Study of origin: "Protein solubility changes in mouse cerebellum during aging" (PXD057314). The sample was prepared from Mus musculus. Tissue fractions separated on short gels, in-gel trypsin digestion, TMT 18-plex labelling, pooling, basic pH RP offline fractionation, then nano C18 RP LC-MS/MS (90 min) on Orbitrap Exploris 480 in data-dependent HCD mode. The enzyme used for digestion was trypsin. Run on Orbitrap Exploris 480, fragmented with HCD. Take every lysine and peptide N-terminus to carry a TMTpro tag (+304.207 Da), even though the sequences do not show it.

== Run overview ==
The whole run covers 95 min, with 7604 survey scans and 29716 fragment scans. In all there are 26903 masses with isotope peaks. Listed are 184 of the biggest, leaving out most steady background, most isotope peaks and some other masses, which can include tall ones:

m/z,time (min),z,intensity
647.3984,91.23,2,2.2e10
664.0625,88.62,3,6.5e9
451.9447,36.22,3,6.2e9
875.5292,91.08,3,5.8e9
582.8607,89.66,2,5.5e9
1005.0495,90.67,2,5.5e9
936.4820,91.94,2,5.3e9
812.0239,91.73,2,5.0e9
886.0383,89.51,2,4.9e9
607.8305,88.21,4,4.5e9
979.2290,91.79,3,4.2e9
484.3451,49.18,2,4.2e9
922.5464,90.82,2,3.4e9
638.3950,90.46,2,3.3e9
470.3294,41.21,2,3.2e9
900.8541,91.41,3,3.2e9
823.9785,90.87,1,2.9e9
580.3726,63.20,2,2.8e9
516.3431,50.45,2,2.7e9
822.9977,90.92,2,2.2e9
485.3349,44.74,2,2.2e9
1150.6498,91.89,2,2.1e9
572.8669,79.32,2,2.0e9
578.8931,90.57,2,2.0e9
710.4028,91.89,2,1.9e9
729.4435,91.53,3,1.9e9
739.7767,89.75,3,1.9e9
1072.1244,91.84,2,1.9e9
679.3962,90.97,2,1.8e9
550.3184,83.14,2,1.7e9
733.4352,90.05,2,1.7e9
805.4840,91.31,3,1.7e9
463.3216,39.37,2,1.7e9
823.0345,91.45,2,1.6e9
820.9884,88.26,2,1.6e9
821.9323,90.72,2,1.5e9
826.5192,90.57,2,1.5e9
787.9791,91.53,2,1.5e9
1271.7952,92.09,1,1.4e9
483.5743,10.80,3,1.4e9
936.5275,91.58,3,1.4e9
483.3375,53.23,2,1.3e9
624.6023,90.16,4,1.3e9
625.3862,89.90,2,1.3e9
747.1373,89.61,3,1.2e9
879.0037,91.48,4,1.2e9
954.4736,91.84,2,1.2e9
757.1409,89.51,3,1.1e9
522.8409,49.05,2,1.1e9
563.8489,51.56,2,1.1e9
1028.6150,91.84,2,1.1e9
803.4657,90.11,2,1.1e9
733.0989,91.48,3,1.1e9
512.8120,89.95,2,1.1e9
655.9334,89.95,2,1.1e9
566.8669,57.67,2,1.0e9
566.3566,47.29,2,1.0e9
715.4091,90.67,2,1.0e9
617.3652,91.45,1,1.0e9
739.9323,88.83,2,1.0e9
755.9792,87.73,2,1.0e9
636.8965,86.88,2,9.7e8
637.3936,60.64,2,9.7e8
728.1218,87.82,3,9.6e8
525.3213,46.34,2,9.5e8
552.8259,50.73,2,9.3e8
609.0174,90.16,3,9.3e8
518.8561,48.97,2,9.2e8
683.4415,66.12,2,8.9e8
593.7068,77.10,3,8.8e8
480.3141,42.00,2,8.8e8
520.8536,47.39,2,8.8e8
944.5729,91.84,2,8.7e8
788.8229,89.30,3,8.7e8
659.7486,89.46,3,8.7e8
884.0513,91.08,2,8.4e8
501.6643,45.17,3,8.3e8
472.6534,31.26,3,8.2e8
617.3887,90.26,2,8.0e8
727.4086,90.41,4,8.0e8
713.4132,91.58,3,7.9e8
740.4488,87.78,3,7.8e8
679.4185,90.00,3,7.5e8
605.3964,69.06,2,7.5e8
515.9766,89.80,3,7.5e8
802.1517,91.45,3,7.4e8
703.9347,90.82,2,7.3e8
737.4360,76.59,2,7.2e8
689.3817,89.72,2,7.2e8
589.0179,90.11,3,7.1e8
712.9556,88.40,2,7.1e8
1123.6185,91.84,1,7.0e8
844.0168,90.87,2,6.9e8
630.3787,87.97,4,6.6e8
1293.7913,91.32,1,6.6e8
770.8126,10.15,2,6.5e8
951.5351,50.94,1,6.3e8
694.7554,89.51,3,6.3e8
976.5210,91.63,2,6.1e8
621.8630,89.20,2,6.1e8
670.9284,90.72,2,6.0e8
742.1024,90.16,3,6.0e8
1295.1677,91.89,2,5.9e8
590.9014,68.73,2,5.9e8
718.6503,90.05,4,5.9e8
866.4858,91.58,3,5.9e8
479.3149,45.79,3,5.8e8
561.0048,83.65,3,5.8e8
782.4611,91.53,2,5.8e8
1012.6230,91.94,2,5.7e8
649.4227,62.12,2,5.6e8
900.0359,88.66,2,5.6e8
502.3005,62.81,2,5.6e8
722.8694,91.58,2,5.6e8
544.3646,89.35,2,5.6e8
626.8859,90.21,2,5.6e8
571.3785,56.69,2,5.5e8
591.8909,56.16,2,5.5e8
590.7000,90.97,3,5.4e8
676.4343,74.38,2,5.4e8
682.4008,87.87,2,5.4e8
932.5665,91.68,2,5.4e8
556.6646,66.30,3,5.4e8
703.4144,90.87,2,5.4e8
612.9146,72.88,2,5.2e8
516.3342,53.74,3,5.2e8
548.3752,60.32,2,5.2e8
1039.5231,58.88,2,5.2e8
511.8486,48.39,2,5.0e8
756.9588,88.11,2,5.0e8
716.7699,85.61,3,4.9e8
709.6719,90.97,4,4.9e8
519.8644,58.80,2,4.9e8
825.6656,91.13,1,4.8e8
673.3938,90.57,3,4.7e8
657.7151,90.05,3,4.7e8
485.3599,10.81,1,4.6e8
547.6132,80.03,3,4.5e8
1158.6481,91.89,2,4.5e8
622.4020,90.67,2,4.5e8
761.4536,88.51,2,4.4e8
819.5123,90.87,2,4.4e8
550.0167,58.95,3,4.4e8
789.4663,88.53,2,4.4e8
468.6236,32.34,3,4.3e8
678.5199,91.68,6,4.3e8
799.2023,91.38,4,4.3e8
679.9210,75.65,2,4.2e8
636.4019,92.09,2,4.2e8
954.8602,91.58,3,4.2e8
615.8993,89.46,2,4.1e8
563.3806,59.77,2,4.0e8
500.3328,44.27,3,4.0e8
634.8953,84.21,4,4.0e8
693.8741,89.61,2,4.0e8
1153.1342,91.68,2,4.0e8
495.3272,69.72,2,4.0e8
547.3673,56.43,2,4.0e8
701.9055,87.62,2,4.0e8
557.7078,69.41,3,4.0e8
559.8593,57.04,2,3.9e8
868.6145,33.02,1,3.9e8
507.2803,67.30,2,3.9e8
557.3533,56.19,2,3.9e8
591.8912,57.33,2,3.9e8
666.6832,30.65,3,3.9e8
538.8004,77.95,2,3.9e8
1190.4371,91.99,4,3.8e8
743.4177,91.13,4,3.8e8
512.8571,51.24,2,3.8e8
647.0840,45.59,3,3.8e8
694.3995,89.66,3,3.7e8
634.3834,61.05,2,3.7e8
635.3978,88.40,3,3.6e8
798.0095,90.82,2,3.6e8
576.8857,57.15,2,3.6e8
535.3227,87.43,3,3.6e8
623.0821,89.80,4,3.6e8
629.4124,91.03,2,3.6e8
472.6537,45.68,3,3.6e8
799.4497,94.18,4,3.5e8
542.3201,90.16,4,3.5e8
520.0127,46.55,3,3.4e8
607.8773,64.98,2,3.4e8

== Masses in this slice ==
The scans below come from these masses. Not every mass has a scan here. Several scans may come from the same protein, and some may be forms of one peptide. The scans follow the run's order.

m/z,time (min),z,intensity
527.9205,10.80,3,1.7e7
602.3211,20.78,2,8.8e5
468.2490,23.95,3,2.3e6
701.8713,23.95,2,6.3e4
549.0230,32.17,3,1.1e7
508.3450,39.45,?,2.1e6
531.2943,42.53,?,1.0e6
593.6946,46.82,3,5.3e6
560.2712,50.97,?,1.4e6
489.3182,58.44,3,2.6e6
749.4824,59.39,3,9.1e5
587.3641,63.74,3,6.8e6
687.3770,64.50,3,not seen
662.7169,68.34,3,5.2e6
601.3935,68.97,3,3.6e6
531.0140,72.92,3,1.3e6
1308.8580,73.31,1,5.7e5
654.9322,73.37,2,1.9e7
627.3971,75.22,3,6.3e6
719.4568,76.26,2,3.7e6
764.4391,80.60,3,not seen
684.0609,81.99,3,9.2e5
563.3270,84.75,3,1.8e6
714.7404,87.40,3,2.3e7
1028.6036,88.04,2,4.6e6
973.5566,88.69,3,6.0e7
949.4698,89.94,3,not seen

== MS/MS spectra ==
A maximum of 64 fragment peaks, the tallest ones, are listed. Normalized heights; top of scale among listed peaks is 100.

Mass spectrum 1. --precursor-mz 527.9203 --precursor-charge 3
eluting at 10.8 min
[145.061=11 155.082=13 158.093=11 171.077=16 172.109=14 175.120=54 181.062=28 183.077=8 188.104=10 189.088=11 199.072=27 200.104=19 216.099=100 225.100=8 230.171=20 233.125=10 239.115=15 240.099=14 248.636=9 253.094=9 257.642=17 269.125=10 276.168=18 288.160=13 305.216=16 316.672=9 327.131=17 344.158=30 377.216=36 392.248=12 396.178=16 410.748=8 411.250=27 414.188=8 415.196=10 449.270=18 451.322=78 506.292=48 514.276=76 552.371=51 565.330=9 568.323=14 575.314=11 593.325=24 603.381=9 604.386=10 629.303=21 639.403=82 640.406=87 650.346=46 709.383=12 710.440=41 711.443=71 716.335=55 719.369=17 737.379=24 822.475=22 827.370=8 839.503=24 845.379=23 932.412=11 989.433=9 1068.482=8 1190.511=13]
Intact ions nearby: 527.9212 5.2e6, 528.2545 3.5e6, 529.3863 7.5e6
What each peak is: {"y4": 514.276, "y6": 716.335, "y1": 175.120, "b3": 506.292, "b5": 650.346, "y3": 377.216, "b6": 737.379, "b4": 593.325, "y7": 845.379, "y5": 629.303, "y2": 276.168, "b2": 449.270, "b6-H2O": 719.369, "y4^2": 257.642, "intact tag": 305.216, "y12": 1190.511, "b1": 392.248, "a6": 709.383, "y1-NH3": 158.093, "y8": 932.412, "b4-H2O": 575.314, "y9": 989.433, "y4-H2O^2": 248.636, "a4": 565.330, "y7-H2O^2": 414.188, "y7-H2O": 827.370, "b9": 1068.482}
Leading candidate: SGGSGSESDHTTR
How sure: 99%
From: Segment polarity protein dishevelled homolog DVL-3 (Dvl3, Q61062)

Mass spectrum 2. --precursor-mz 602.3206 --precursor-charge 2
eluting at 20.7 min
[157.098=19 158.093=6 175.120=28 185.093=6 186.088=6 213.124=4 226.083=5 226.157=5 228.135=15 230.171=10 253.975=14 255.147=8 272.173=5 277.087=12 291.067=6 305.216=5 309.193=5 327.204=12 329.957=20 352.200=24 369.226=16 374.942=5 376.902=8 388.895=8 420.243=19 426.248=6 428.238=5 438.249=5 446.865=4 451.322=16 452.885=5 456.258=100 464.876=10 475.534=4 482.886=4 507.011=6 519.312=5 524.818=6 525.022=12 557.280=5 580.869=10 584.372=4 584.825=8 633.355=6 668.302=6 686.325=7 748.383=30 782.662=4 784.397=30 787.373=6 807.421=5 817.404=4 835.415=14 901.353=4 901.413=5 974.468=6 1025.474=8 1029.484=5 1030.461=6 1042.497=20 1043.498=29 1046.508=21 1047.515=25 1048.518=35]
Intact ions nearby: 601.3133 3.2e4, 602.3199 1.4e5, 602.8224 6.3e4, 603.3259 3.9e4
What each peak is: {"y4": 456.258, "y7": 784.397, "b4": 748.383, "y1": 175.120, "y3-NH3": 352.200, "b1": 420.243, "SP-CO internal": 157.098, "y3": 369.226, "b5": 835.415, "y2-NH3": 255.147, "SP internal": 185.093, "y6-NH3": 668.302, "b3": 633.355, "y1-NH3": 158.093, "intact tag": 305.216, "b2": 519.312, "y2": 272.173, "a5": 807.421, "y4-H2O": 438.249, "b5-H2O": 817.404}
Leading candidate: DVNDSPPR
How sure: 99%
From: Protocadherin Fat 2 (Fat2, Q5F226)

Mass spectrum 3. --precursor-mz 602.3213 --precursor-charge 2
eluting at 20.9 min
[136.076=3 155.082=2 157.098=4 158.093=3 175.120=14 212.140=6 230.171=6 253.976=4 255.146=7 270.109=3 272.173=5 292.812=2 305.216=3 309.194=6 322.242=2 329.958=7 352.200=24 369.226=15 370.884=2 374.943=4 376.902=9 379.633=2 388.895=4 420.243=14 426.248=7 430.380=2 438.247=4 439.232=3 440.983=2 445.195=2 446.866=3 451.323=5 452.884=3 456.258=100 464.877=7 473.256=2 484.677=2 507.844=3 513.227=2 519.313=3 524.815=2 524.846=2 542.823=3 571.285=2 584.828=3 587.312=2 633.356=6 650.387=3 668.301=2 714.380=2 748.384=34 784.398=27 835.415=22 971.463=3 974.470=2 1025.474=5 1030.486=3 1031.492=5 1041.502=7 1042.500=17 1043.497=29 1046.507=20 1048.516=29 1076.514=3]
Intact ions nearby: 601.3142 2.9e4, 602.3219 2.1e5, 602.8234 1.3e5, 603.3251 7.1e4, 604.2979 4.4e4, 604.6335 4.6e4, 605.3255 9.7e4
Same precursor as scan 2 and at about the same time. Shared peaks include scan 2's b3, b4, b5, y1, y2, y3, y4 and y7.
What each peak is: {"y4": 456.258, "b4": 748.384, "y7": 784.398, "y3-NH3": 352.200, "b5": 835.415, "y3": 369.226, "y1": 175.120, "b1": 420.243, "y2-NH3": 255.146, "b3": 633.356, "y2": 272.173, "y4-H2O": 438.247, "b2": 519.313, "intact tag": 305.216, "y4-NH3": 439.232, "y1-NH3": 158.093, "y5": 571.285, "y6-NH3": 668.301}
Leading candidate: DVNDSPPR
How sure: 99%
From: Protocadherin Fat 2 (Fat2, Q5F226)

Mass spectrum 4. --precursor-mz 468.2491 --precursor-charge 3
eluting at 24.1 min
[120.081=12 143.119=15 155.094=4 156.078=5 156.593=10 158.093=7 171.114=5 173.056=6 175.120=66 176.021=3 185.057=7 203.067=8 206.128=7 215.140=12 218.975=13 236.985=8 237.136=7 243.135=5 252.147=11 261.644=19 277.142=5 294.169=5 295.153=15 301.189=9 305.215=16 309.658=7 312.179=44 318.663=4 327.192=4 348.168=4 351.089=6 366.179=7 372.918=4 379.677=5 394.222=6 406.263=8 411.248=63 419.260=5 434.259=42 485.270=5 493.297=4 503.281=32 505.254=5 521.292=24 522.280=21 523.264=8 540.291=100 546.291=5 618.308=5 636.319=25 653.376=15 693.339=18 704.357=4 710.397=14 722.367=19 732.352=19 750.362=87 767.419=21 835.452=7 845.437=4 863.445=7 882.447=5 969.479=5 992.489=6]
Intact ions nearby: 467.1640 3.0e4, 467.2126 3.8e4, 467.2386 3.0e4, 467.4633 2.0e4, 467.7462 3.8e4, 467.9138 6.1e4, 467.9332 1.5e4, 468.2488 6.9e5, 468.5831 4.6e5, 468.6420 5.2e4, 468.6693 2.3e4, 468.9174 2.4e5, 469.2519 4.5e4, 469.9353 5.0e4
What each peak is: {"y4": 540.291, "b5": 750.362, "y1": 175.120, "y3": 411.248, "y2": 312.179, "b1": 434.259, "b2-H2O": 503.281, "b3": 636.319, "b2": 521.292, "y7": 767.419, "y4-H2O": 522.280, "y4-H2O^2": 261.644, "b5-H2O": 732.352, "a5": 722.367, "b4": 693.339, "intact tag": 305.215, "y2-NH3": 295.153, "y5": 653.376, "GL-CO internal": 143.119, "y6": 710.397, "LE-CO internal": 215.140, "y2^2": 156.593, "y4-NH3": 523.264, "a1": 406.263, "SD internal": 203.067, "a6": 835.452, "b6": 863.445, "EVH internal": 366.179, "VH internal": 237.136, "y3^2": 206.128, "y1-NH3": 158.093, "SD-H2O internal": 185.057, "y3-NH3": 394.222, "DG internal": 173.056, "b7": 992.489, "y9": 969.479, "b3-H2O": 618.308, "y2-H2O": 294.169, "LE internal": 243.135, "y8": 882.447, "GL internal": 171.114, "EVH-H2O internal": 348.168, "a2": 493.297, "b6-H2O": 845.437, "y5^2": 327.192}
Leading candidate: ESDGGLEVHR
How sure: 99%
From: BTB/POZ domain-containing protein KCTD3 (Kctd3, Q8BFX3)

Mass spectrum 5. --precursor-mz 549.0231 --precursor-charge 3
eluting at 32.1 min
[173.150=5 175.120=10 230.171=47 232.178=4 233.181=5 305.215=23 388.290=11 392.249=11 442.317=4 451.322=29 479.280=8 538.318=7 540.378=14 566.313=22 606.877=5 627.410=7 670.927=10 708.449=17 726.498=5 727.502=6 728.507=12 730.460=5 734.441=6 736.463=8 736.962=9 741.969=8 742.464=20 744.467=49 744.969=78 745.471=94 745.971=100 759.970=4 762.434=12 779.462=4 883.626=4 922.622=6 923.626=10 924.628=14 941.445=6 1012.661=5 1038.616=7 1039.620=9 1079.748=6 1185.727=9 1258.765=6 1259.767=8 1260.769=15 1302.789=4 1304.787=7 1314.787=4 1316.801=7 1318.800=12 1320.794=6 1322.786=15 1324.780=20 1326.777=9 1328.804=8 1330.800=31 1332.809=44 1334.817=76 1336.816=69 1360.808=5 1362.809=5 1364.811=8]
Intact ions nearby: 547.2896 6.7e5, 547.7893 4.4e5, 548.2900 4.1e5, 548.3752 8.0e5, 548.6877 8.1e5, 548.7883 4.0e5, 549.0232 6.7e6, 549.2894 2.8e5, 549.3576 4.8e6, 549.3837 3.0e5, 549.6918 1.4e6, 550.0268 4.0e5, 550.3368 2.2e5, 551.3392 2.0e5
What each peak is: {"y1": 451.322, "intact tag": 305.215, "b3": 566.313, "y4^2": 540.378, "b5": 762.434, "b1": 392.249, "b2": 479.280, "a3": 538.318, "y6^2": 627.410, "a5": 734.441, "y4": 1079.748, "y2": 883.626, "y2^2": 442.317}
Leading candidate: SSSPVKK
How sure: 90%
From: Microtubule-associated protein 1B (Map1b, P14873) (or a close relative)

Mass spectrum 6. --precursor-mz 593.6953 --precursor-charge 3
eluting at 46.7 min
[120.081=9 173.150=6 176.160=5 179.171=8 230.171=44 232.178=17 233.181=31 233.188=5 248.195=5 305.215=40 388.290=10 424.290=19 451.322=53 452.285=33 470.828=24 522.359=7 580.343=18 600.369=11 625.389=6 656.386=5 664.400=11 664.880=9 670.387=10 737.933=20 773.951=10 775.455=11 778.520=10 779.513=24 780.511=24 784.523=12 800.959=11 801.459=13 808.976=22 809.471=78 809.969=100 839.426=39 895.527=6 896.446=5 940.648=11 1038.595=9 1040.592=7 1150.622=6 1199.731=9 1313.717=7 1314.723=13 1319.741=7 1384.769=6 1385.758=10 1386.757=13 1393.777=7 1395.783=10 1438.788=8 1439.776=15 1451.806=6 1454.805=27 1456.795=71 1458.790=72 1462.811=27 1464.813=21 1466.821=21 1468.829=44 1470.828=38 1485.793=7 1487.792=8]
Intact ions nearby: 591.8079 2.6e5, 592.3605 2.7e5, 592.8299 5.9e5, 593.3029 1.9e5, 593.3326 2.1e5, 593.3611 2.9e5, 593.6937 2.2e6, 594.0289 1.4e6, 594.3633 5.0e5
What each peak is: {"y1": 451.322, "intact tag": 305.215, "b5": 839.426, "b1": 452.285, "y3^2": 470.828, "a1": 424.290, "b2": 580.343, "y3": 940.648, "y7^2": 664.400, "y6^2": 600.369, "y6": 1199.731, "imm(F)": 120.081, "b7^2": 664.880, "b6": 896.446}
Leading candidate: FQGSDGKK
How sure: 98%
From: KH domain-containing, RNA-binding, signal transduction-associated protein 2 (Khdrbs2, Q9WU01)

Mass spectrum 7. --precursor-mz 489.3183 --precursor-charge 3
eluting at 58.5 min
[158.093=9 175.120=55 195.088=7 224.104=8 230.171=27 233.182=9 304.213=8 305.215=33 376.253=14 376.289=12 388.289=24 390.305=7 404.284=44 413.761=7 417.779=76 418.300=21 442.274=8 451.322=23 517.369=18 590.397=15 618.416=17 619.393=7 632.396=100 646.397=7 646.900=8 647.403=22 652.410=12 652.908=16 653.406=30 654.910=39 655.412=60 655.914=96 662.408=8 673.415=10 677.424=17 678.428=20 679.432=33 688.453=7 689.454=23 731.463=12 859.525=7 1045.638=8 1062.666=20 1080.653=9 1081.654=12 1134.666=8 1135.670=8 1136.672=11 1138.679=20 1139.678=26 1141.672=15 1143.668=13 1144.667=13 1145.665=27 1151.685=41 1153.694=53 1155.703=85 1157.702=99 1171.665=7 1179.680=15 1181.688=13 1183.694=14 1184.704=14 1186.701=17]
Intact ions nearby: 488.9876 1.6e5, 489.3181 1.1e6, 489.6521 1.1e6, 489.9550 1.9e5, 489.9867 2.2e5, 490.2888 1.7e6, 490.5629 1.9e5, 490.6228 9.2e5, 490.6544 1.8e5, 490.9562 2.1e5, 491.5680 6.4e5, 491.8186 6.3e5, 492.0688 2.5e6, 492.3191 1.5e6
What each peak is: {"b3": 632.396, "y4^2": 417.779, "y1": 175.120, "b1": 404.284, "intact tag": 305.215, "y6": 1062.666, "b2": 517.369, "y2-NH3": 590.397, "a1": 376.289, "b4": 731.463, "y1-NH3": 158.093, "y6-NH3": 1045.638, "y2^2": 304.213, "b5": 859.525}
Leading candidate: VLDVQKR
How sure: 99%
From: Transcription factor E2F2 (E2f2, P56931) (or a close relative)

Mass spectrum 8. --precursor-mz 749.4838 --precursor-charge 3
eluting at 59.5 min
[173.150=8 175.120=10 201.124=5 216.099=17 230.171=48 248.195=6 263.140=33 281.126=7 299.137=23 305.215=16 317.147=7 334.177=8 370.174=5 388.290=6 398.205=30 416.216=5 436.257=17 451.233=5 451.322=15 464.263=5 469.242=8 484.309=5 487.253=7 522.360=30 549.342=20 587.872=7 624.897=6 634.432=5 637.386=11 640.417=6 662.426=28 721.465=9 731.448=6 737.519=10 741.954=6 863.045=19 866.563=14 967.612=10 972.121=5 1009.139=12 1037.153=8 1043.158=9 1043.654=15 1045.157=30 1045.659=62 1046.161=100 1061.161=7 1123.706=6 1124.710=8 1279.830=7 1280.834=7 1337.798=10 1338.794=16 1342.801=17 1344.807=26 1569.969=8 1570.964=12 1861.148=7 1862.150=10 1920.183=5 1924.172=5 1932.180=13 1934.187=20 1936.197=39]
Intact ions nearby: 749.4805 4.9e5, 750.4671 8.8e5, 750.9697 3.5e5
What each peak is: {"y2": 522.360, "b7^2": 863.045, "intact tag": 305.215, "y1": 451.322, "b2": 866.563, "y3": 637.386, "b1": 737.519, "b3": 967.612, "y6 13C": 1280.834, "y6": 1279.830, "y6^2": 640.417, "b3^2": 484.309}
Leading candidate: KETPLKDAK
How sure: 90%
From: Microtubule-associated protein 1B (Map1b, P14873)

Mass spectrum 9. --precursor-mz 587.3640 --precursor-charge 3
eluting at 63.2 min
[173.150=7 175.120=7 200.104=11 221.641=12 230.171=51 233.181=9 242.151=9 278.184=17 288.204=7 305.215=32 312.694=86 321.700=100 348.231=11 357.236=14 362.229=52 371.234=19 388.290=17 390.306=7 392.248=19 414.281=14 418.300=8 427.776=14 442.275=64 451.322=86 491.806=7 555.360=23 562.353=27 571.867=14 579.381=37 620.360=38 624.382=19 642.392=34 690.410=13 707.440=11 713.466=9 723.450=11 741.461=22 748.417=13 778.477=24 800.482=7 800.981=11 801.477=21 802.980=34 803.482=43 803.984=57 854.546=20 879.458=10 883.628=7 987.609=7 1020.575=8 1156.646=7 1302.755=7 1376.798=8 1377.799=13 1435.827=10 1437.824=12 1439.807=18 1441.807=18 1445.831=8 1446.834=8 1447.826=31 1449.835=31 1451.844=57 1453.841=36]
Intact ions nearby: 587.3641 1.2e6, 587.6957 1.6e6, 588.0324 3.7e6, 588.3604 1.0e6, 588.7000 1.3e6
What each peak is: {"b3^2": 321.700, "y1": 451.322, "b3-H2O^2": 312.694, "b1": 442.275, "b4-H2O^2": 362.229, "y2": 579.381, "b3": 642.392, "intact tag": 305.215, "y2-NH3": 562.353, "y4": 778.477, "b2": 555.360, "b4": 741.461, "b5": 854.546, "b4^2": 371.234, "b3-H2O": 624.382, "b2^2": 278.184, "b5^2": 427.776, "a1": 414.281, "y3-NH3": 690.410, "b1^2": 221.641, "b4-H2O": 723.450, "y3": 707.440, "QA internal": 200.104, "a4": 713.466, "LQ internal": 242.151, "b6^2": 491.806}
Leading candidate: HLSVLQAQQK
How sure: 99%
From: Dystonin (Dst, Q91ZU6)

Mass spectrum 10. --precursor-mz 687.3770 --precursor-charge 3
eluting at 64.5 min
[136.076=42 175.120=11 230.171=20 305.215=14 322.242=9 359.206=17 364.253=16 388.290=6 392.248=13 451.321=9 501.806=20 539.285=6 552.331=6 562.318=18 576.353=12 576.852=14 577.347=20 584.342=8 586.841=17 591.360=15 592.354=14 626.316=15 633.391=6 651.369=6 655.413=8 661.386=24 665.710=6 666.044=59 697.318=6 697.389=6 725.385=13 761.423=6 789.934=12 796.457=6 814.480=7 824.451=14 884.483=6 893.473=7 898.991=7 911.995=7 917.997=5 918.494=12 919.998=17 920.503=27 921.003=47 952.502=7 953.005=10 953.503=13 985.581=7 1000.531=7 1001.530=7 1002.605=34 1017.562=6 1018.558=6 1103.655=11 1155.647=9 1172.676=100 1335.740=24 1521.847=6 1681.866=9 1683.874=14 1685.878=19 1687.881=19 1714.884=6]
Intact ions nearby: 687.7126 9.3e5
What each peak is: none made
Leading candidate: unassigned

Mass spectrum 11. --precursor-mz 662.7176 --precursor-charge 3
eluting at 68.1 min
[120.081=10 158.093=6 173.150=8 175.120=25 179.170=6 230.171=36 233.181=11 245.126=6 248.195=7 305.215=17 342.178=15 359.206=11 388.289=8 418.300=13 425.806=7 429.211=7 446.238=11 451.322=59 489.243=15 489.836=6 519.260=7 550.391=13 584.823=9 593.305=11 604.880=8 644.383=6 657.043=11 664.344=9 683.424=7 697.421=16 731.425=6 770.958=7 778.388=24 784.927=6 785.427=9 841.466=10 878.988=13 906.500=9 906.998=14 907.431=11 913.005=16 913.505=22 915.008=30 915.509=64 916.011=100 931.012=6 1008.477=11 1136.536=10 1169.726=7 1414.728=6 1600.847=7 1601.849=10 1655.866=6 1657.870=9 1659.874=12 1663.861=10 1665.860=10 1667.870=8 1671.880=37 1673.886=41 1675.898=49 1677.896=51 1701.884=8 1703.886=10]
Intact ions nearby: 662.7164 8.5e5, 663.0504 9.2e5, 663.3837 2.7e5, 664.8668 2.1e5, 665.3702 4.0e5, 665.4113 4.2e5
What each peak is: {"y1": 175.120, "y7": 778.388, "intact tag": 305.215, "b7^2": 697.421, "y3-NH3": 342.178, "b1": 418.300, "y3": 359.206, "y8": 907.431, "y9": 1008.477, "y4": 446.238, "y5": 593.305, "precursor-NH3^3": 657.043, "imm(F)": 120.081, "y10": 1136.536, "y6": 664.344, "y11^2 13C": 785.427, "b5^2": 604.880, "b8^2": 770.958, "b2^2": 425.806, "y4-NH3": 429.211, "y2-NH3": 245.126, "y1-NH3": 158.093, "b3^2": 489.836, "y11^2": 784.927}
Leading candidate: LKQTENAFSPSR
How sure: 99%
From: a variant or close relative of Caldesmon 1 (Cald1, E9QA15)

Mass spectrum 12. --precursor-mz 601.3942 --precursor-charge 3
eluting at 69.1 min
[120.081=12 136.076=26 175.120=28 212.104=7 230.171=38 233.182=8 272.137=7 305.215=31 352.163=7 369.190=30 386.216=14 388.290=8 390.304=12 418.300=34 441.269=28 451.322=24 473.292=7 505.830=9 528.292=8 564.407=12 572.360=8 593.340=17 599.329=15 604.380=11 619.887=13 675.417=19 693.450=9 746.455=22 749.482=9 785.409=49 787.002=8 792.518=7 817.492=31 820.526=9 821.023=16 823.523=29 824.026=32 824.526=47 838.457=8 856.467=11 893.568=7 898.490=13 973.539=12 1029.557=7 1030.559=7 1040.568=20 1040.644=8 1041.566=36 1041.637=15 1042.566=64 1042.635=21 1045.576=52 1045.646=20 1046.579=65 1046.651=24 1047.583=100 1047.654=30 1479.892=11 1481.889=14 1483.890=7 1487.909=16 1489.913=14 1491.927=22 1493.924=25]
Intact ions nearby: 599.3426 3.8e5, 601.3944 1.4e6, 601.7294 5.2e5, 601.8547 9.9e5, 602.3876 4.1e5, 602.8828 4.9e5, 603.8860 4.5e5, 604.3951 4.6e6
What each peak is: {"intact tag": 305.215, "y1": 451.322, "b6^2": 619.887, "y2": 564.407, "b4^2": 505.830, "y3": 693.450, "y5": 893.568, "y4": 792.518}
Leading candidate: TKATVELK
How sure: 90%
From: SWI/SNF-related matrix-associated actin-dependent regulator of chromatin subfamily A member 2 (Smarca2, Q6DIC0)
Likely co-fragmented peptide: IWAAAPNR, charge 2, m/z 601.85; its peaks: y1 175.120, y3 386.216, y5 528.292, y6 599.329, b2 604.380, b3 675.417, b4 746.455, y7 785.409, b5 817.492

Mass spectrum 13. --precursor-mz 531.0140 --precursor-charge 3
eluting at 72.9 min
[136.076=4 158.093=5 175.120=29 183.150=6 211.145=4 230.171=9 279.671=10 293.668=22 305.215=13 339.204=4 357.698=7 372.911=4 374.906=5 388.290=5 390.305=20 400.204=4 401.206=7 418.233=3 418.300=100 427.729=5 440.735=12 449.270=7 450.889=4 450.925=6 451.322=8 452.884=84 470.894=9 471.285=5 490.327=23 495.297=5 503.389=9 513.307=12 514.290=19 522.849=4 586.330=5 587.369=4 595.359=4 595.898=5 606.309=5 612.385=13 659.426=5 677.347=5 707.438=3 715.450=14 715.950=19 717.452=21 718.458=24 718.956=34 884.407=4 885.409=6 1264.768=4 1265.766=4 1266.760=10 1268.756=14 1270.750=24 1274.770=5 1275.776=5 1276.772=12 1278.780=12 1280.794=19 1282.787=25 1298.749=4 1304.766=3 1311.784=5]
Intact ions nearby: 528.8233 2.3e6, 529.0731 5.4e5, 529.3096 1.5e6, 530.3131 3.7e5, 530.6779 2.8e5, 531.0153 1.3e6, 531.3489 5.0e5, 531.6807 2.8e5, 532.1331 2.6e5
What each peak is: {"b1": 418.300, "y1": 175.120, "b3^2": 490.327, "a1": 390.305, "intact tag": 305.215, "y5": 612.385, "y1-NH3": 158.093, "b6^2": 659.426, "y6^2": 522.849, "y5-NH3": 595.359, "y7^2": 587.369, "PLQ internal": 339.204}
Leading candidate: LEKPLQVR
How sure: 95%
From: Protocadherin Fat 2 (Fat2, Q5F226)

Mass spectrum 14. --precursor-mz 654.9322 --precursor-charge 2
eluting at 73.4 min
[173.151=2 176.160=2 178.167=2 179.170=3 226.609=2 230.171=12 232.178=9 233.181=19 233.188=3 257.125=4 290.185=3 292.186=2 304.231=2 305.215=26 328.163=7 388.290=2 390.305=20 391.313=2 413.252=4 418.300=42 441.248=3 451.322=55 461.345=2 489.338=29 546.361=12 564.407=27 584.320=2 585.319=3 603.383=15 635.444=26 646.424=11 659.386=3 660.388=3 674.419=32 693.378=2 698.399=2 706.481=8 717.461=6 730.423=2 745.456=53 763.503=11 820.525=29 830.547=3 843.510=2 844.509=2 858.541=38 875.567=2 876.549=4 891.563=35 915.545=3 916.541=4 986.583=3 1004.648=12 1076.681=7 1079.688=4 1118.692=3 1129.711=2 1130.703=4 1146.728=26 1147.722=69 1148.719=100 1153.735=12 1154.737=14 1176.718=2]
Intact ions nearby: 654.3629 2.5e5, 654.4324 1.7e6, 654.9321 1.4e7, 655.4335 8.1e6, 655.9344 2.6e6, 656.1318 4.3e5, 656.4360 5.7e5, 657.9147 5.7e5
What each peak is: {"y1": 451.322, "b6": 745.456, "b1": 418.300, "b7": 858.541, "y7": 891.563, "b5": 674.419, "y6": 820.525, "b2": 489.338, "y2": 564.407, "y3": 635.444, "intact tag": 305.215, "a1": 390.305, "b4": 603.383, "b3": 546.361, "y5": 763.503, "precursor-NH3^2": 646.424, "y4": 706.481, "a6": 717.461, "AGGA internal": 257.125, "a7": 830.547, "a2": 461.345}
Leading candidate: LAGGAAIK
How sure: 99%
From: Heterogeneous nuclear ribonucleoprotein D-like (Hnrnpdl, D3YTQ3)

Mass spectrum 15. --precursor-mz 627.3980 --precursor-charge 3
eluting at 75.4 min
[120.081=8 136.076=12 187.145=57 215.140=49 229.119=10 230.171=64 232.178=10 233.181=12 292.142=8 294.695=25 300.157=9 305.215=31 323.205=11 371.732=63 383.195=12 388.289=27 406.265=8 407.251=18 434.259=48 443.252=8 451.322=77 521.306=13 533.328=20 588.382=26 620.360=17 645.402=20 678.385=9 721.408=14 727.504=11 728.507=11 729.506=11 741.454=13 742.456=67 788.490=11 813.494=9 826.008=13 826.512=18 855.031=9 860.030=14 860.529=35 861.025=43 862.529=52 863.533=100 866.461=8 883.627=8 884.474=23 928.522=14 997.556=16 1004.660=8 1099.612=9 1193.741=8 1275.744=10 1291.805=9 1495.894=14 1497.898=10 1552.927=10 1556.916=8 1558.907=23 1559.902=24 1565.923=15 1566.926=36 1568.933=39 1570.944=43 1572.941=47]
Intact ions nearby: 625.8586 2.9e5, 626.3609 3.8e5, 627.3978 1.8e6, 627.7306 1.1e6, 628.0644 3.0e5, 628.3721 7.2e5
What each peak is: {"y1": 451.322, "b1": 434.259, "intact tag": 305.215, "b5": 884.474, "b2": 533.328, "b3": 620.360, "b6": 997.556, "b4": 721.408, "imm(Y)": 136.076, "a1": 406.265, "y2": 883.627, "b5-H2O": 866.461}
Leading candidate: EVSTYIKK
How sure: 99%
From: Elongation factor 1-alpha 1 (Eef1a1, P10126)

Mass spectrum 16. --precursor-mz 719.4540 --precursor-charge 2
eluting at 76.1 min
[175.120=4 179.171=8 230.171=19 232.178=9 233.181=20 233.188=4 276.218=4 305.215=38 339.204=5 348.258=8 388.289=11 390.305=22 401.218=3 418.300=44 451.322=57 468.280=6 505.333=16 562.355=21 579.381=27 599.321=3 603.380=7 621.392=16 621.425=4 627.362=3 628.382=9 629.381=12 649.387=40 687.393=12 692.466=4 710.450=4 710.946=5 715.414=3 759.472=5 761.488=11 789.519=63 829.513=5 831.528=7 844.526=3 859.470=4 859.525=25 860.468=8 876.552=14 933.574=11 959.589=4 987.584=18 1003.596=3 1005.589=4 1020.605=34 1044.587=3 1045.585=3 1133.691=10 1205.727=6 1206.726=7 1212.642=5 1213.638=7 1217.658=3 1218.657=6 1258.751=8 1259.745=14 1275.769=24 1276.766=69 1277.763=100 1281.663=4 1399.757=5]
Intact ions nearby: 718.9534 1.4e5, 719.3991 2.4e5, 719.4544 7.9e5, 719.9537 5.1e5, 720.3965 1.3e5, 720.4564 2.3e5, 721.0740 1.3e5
What each peak is: {"y4": 789.519, "y1": 451.322, "b1": 418.300, "b4": 649.387, "intact tag": 305.215, "y7": 1020.605, "y2": 579.381, "b6": 859.525, "a1": 390.305, "b3": 562.355, "b7": 987.584, "a4": 621.392, "b2": 505.333, "y5": 876.552, "y6": 933.574, "a6": 831.528, "PLQ internal": 339.204, "precursor-NH3^2": 710.946, "y3": 692.466, "a7": 959.589, "precursor-H2O^2": 710.450}
Leading candidate: ISGSPLQK
How sure: 99%
From: U3 small nucleolar ribonucleoprotein protein MPP10 (Mphosph10, Q810V0)

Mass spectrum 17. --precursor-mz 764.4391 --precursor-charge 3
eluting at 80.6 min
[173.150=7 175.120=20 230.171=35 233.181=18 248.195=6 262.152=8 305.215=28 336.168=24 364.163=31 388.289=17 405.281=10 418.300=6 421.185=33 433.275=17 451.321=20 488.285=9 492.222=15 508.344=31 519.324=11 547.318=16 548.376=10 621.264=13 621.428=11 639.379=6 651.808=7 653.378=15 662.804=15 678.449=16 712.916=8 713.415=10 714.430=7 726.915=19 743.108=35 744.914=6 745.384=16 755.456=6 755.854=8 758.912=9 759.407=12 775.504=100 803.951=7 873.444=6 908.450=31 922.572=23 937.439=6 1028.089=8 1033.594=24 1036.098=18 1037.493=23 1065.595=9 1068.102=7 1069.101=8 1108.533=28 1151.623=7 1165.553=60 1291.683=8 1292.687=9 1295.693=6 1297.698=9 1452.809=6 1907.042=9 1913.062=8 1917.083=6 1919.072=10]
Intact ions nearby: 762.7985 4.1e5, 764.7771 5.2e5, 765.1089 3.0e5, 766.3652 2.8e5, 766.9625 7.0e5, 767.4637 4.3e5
What each peak is: {"y5": 775.504, "precursor-CH4SO^3": 743.108, "y2": 508.344, "intact tag": 305.215, "y6": 922.572, "y1": 451.321, "b1": 433.275, "y4": 678.449, "b2": 547.318, "b7^2 13C": 759.407, "y3": 621.428, "a2": 519.324, "a1": 405.281, "b7^2": 758.912, "b5-CH4SO": 873.444, "b5": 937.439, "b7-CH4SO": 1452.809}
Leading candidate: QNM[Oxidation]ENKFPGLGK
How sure: 99%
From: Inositol polyphosphate 1-phosphatase (Inpp1, P49442)

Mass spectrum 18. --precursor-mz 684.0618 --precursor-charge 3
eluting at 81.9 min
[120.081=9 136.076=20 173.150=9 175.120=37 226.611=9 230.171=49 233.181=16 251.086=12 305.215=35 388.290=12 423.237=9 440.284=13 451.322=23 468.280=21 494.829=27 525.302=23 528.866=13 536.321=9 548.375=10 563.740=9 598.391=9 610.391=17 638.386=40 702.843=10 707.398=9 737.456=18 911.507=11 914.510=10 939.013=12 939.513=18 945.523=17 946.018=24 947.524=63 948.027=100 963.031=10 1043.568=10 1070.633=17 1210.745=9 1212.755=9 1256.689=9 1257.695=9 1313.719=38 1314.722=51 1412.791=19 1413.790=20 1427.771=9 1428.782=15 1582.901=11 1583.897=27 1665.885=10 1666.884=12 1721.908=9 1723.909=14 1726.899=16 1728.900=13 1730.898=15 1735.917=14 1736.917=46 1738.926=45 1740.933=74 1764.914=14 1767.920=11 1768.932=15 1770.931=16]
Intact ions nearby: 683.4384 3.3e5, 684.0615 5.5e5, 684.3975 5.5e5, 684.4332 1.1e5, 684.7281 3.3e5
What each peak is: {"y10 13C": 1314.722, "b3": 638.386, "y10": 1313.719, "y1": 175.120, "intact tag": 305.215, "b2": 525.302, "b1": 468.280, "imm(Y)": 136.076, "y11 13C": 1413.790, "y11": 1412.791, "b4": 737.456, "a3": 610.391, "y7": 1070.633, "a1": 440.284, "y13": 1582.901, "y9 13C": 1257.695, "y3": 423.237, "y9": 1256.689, "imm(F)": 120.081}
Leading candidate: YGLVGGEGGKTTFR
How sure: 99%
From: Tenascin-R (Tnr, Q8BYI9)

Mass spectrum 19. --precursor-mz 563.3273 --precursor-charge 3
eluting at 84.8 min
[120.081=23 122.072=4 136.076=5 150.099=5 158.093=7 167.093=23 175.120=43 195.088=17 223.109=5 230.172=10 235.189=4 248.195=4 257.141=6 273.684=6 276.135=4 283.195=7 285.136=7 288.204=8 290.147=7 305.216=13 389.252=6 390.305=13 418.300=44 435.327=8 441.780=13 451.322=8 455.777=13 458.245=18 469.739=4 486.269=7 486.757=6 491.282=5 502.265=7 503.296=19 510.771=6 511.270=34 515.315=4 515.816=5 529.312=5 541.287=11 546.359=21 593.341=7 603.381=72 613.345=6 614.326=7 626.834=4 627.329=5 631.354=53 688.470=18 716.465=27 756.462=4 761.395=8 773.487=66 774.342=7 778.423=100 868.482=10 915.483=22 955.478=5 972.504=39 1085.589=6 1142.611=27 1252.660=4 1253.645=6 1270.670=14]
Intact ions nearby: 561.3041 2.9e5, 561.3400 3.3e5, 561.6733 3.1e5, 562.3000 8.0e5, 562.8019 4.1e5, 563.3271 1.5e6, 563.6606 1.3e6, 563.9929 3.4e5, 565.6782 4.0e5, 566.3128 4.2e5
What each peak is: {"y6": 778.423, "b3": 603.381, "b5": 773.487, "y5": 631.354, "b1": 418.300, "y1": 175.120, "y8": 972.504, "b4": 716.465, "y10": 1142.611, "GH-CO internal": 167.093, "imm(F)": 120.081, "y7": 915.483, "b2": 546.359, "y4": 503.296, "a4": 688.470, "y7^2": 458.245, "GH internal": 195.088, "y11": 1270.670, "b6^2": 455.777, "intact tag": 305.216, "a1": 390.305, "y2": 288.204, "y6-NH3": 761.395, "y1-NH3": 158.093, "y5-NH3": 614.326, "HF internal": 285.136, "b8^2": 593.341, "y4-NH3": 486.269, "HF-CO internal": 257.141, "y3": 389.252, "y9": 1085.589, "y11-NH3": 1253.645, "y5-H2O": 613.345, "y8^2": 486.757, "y8-NH3": 955.478, "b7^2": 529.312, "y11-NH3^2": 627.329, "b5-NH3": 756.462, "y11-H2O^2": 626.834, "FQ internal": 276.135, "y11-H2O": 1252.660}
Leading candidate: LQGLGHFQNTIR
How sure: 99%
From: Dystonin (Dst, Q91ZU6)

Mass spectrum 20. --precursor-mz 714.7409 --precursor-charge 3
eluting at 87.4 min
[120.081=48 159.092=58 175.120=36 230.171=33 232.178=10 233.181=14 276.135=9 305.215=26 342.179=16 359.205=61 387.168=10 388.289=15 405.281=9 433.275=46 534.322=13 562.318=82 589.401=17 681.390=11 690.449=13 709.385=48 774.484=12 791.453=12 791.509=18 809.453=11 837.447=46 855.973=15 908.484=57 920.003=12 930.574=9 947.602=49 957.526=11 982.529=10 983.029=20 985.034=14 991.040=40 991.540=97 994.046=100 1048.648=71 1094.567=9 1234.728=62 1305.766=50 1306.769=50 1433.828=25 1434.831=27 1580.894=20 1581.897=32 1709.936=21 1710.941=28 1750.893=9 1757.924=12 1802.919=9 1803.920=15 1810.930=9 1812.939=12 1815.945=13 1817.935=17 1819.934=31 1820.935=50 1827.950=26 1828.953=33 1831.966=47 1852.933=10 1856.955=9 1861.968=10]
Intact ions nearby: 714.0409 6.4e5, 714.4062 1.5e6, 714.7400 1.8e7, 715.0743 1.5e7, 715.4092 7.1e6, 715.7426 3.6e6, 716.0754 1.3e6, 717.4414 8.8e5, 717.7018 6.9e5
What each peak is: {"b2": 562.318, "y7": 1048.648, "y8": 1234.728, "y3": 359.205, "imm(W)": 159.092, "b5": 908.484, "y9 13C": 1306.769, "y9": 1305.766, "y6": 947.602, "imm(F)": 120.081, "b3": 709.385, "b1": 433.275, "b4": 837.447, "y1": 175.120, "y11 13C": 1581.897, "y12 13C": 1710.941, "y10 13C": 1434.831, "intact tag": 305.215, "y10": 1433.828, "y12": 1709.936, "y11": 1580.894, "y4": 791.509, "GVK internal": 589.401, "y3-NH3": 342.179, "TGVK internal": 690.449, "a2": 534.322, "y4-NH3": 774.484, "a3": 681.390, "a4": 809.453, "y6-NH3": 930.574, "a1": 405.281, "b6": 1094.567, "FQ internal": 276.135}
Leading candidate: QEFQAWTGVKPSR
How sure: 99%
From: MAP6 domain-containing protein 1 (Map6d1, Q14BB9)

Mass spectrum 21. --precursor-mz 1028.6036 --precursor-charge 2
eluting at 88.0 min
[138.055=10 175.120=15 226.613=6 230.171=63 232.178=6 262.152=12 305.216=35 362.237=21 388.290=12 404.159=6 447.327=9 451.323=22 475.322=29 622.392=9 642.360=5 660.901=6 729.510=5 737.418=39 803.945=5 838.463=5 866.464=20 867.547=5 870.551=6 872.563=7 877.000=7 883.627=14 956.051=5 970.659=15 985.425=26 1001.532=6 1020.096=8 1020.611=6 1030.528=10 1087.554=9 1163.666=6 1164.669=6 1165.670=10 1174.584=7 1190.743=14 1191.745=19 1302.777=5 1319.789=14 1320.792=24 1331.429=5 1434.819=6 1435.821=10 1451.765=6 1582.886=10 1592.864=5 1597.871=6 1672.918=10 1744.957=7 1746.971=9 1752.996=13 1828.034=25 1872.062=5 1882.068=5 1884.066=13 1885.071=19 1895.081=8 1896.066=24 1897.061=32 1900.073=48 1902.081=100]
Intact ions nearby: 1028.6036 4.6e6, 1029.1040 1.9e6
What each peak is: {"b4": 737.418, "intact tag": 305.216, "b2": 475.322, "y1": 451.323, "b1": 362.237, "b5": 866.464, "y5 13C": 1191.745, "y3": 970.659, "y2": 883.627, "y6": 1319.789, "y5": 1190.743, "y7 13C": 1435.821, "b3": 622.392, "a2": 447.327, "precursor-NH3^2": 1020.096, "y7": 1434.819, "a5": 838.463}
Leading candidate: GLFDEYGSKK
How sure: 99%
From: Endoplasmin (Hsp90b1, P08113)

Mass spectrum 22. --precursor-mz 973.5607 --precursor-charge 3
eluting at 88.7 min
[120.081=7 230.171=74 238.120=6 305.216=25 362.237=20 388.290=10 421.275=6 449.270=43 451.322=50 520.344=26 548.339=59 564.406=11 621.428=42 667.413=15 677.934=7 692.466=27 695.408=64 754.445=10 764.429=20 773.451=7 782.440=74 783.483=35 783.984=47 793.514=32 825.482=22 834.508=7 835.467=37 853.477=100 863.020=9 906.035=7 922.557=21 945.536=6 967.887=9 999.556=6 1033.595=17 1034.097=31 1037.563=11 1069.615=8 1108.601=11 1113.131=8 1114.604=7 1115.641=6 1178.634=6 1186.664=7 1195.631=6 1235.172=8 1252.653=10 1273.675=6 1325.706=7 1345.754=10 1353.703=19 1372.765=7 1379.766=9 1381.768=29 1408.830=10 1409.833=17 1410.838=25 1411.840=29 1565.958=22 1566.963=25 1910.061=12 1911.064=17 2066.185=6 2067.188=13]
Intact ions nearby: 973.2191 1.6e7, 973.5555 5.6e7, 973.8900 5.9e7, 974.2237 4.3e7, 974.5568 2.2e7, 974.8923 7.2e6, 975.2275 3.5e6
What each peak is: {"b6": 853.477, "b5": 782.440, "b4": 695.408, "b3": 548.339, "y1": 451.322, "y9^2 13C": 783.984, "b2": 449.270, "y3": 621.428, "b6-H2O": 835.467, "y9^2": 783.483, "y5": 793.514, "y15^2 13C": 1034.097, "y4": 692.466, "a3": 520.344, "intact tag": 305.216, "y9 13C": 1566.963, "y9": 1565.958, "a6": 825.482, "y6": 922.557, "b5-H2O": 764.429, "b1": 362.237, "b12": 1353.703, "y15^2": 1033.595, "a4": 667.413, "y15 13C": 2067.188, "b9": 1108.601, "b8": 1037.563, "y2": 564.406, "b11": 1252.653, "a5": 754.445, "precursor-NH3^3": 967.887, "y12^2": 906.035, "imm(F)": 120.081, "a12": 1325.706, "PNKE internal": 773.451, "y7^2": 677.934, "a2": 421.275, "b10": 1195.631, "y15": 2066.185, "PNKETA internal": 945.536}
Leading candidate: GSVFSAPSASGTPNKETAGLK
How sure: 99%
From: Caldesmon 1 (Cald1, E9QA15)

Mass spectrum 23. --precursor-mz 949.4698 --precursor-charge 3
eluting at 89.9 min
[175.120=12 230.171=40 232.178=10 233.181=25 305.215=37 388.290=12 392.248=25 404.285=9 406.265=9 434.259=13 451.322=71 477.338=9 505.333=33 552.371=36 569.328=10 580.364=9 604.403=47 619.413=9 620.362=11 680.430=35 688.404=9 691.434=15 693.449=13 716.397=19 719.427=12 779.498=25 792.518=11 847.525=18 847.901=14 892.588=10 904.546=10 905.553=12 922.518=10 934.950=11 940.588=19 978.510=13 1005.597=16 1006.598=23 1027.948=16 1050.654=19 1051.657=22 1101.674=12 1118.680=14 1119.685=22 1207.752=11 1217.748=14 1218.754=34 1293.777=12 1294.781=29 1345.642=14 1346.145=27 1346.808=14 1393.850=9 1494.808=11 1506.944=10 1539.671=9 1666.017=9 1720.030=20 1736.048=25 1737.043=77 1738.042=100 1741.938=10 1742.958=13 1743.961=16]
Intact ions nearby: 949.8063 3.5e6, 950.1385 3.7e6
What each peak is: {"y1": 451.322, "intact tag": 305.215, "b16^2": 1027.948, "a4": 691.434, "y3": 693.449, "b7": 978.510, "b1": 434.259, "b4": 719.427, "b3": 620.362, "y13^2": 934.950, "y4": 792.518, "a1": 406.265, "y2": 580.364}
Leading candidate: ESVVSGDDRAEEDMDDVLEK
How sure: 90%
From: Microtubule-associated protein 1B (Map1b, P14873)

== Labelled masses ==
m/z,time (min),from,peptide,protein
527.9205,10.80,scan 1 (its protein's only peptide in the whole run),SGGSGSESDHTTR,Dvl3 (rests on one peptide)
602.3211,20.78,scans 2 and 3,DVNDSPPR,Fat2
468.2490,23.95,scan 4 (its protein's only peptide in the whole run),ESDGGLEVHR,Kctd3 (rests on one peptide)
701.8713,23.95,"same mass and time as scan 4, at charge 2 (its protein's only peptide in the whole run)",ESDGGLEVHR,Kctd3 (rests on one peptide)
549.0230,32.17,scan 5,SSSPVKK,Map1b (or a close relative)
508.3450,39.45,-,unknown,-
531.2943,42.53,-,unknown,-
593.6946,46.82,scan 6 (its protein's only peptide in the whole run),FQGSDGKK,Khdrbs2 (rests on one peptide)
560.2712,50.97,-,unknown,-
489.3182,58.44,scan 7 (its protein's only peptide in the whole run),VLDVQKR,E2f2 (or a close relative) (rests on one peptide)
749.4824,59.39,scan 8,KETPLKDAK,Map1b
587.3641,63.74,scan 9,HLSVLQAQQK,Dst
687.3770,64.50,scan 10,unknown,-
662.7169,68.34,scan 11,LKQTENAFSPSR,a variant or close relative of Cald1
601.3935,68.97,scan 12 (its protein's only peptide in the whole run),TKATVELK,Smarca2 (rests on one peptide)
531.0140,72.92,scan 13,LEKPLQVR,Fat2
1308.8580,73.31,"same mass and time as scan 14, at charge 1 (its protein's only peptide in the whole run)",LAGGAAIK,Hnrnpdl (rests on one peptide)
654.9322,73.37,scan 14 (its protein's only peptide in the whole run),LAGGAAIK,Hnrnpdl (rests on one peptide)
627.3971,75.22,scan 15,EVSTYIKK,Eef1a1
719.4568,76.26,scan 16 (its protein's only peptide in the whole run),ISGSPLQK,Mphosph10 (rests on one peptide)
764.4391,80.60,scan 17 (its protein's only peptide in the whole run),QNM[Oxidation]ENKFPGLGK,Inpp1 (rests on one peptide)
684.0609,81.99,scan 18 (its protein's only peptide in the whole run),YGLVGGEGGKTTFR,Tnr (rests on one peptide)
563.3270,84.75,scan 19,LQGLGHFQNTIR,Dst
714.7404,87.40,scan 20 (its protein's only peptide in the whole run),QEFQAWTGVKPSR,Map6d1 (rests on one peptide)
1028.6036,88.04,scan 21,GLFDEYGSKK,Hsp90b1
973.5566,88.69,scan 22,GSVFSAPSASGTPNKETAGLK,Cald1
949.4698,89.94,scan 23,ESVVSGDDRAEEDMDDVLEK,Map1b

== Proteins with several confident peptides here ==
- Scans 2, 3 and 13: 2 peptides of Protocadherin Fat 2 (Fat2, Q5F226). These scans cover residues 1864-1871 and 3173-3180 of its 4351 residues.
- Scans 5, 8 and 23: 3 peptides of Microtubule-associated protein 1B (Map1b, P14873). These scans cover residues 700-708, 988-1007 and 2250-2256 of its 2464 residues. 1 of the peptides could also come from a close relative.
- Scans 9 and 19: 2 peptides of Dystonin (Dst, Q91ZU6). These scans cover residues 5031-5040 and 5101-5112 of its 7393 residues.
- Scans 11 and 22: 2 peptides of Caldesmon 1 (Cald1, E9QA15) or of its close relatives.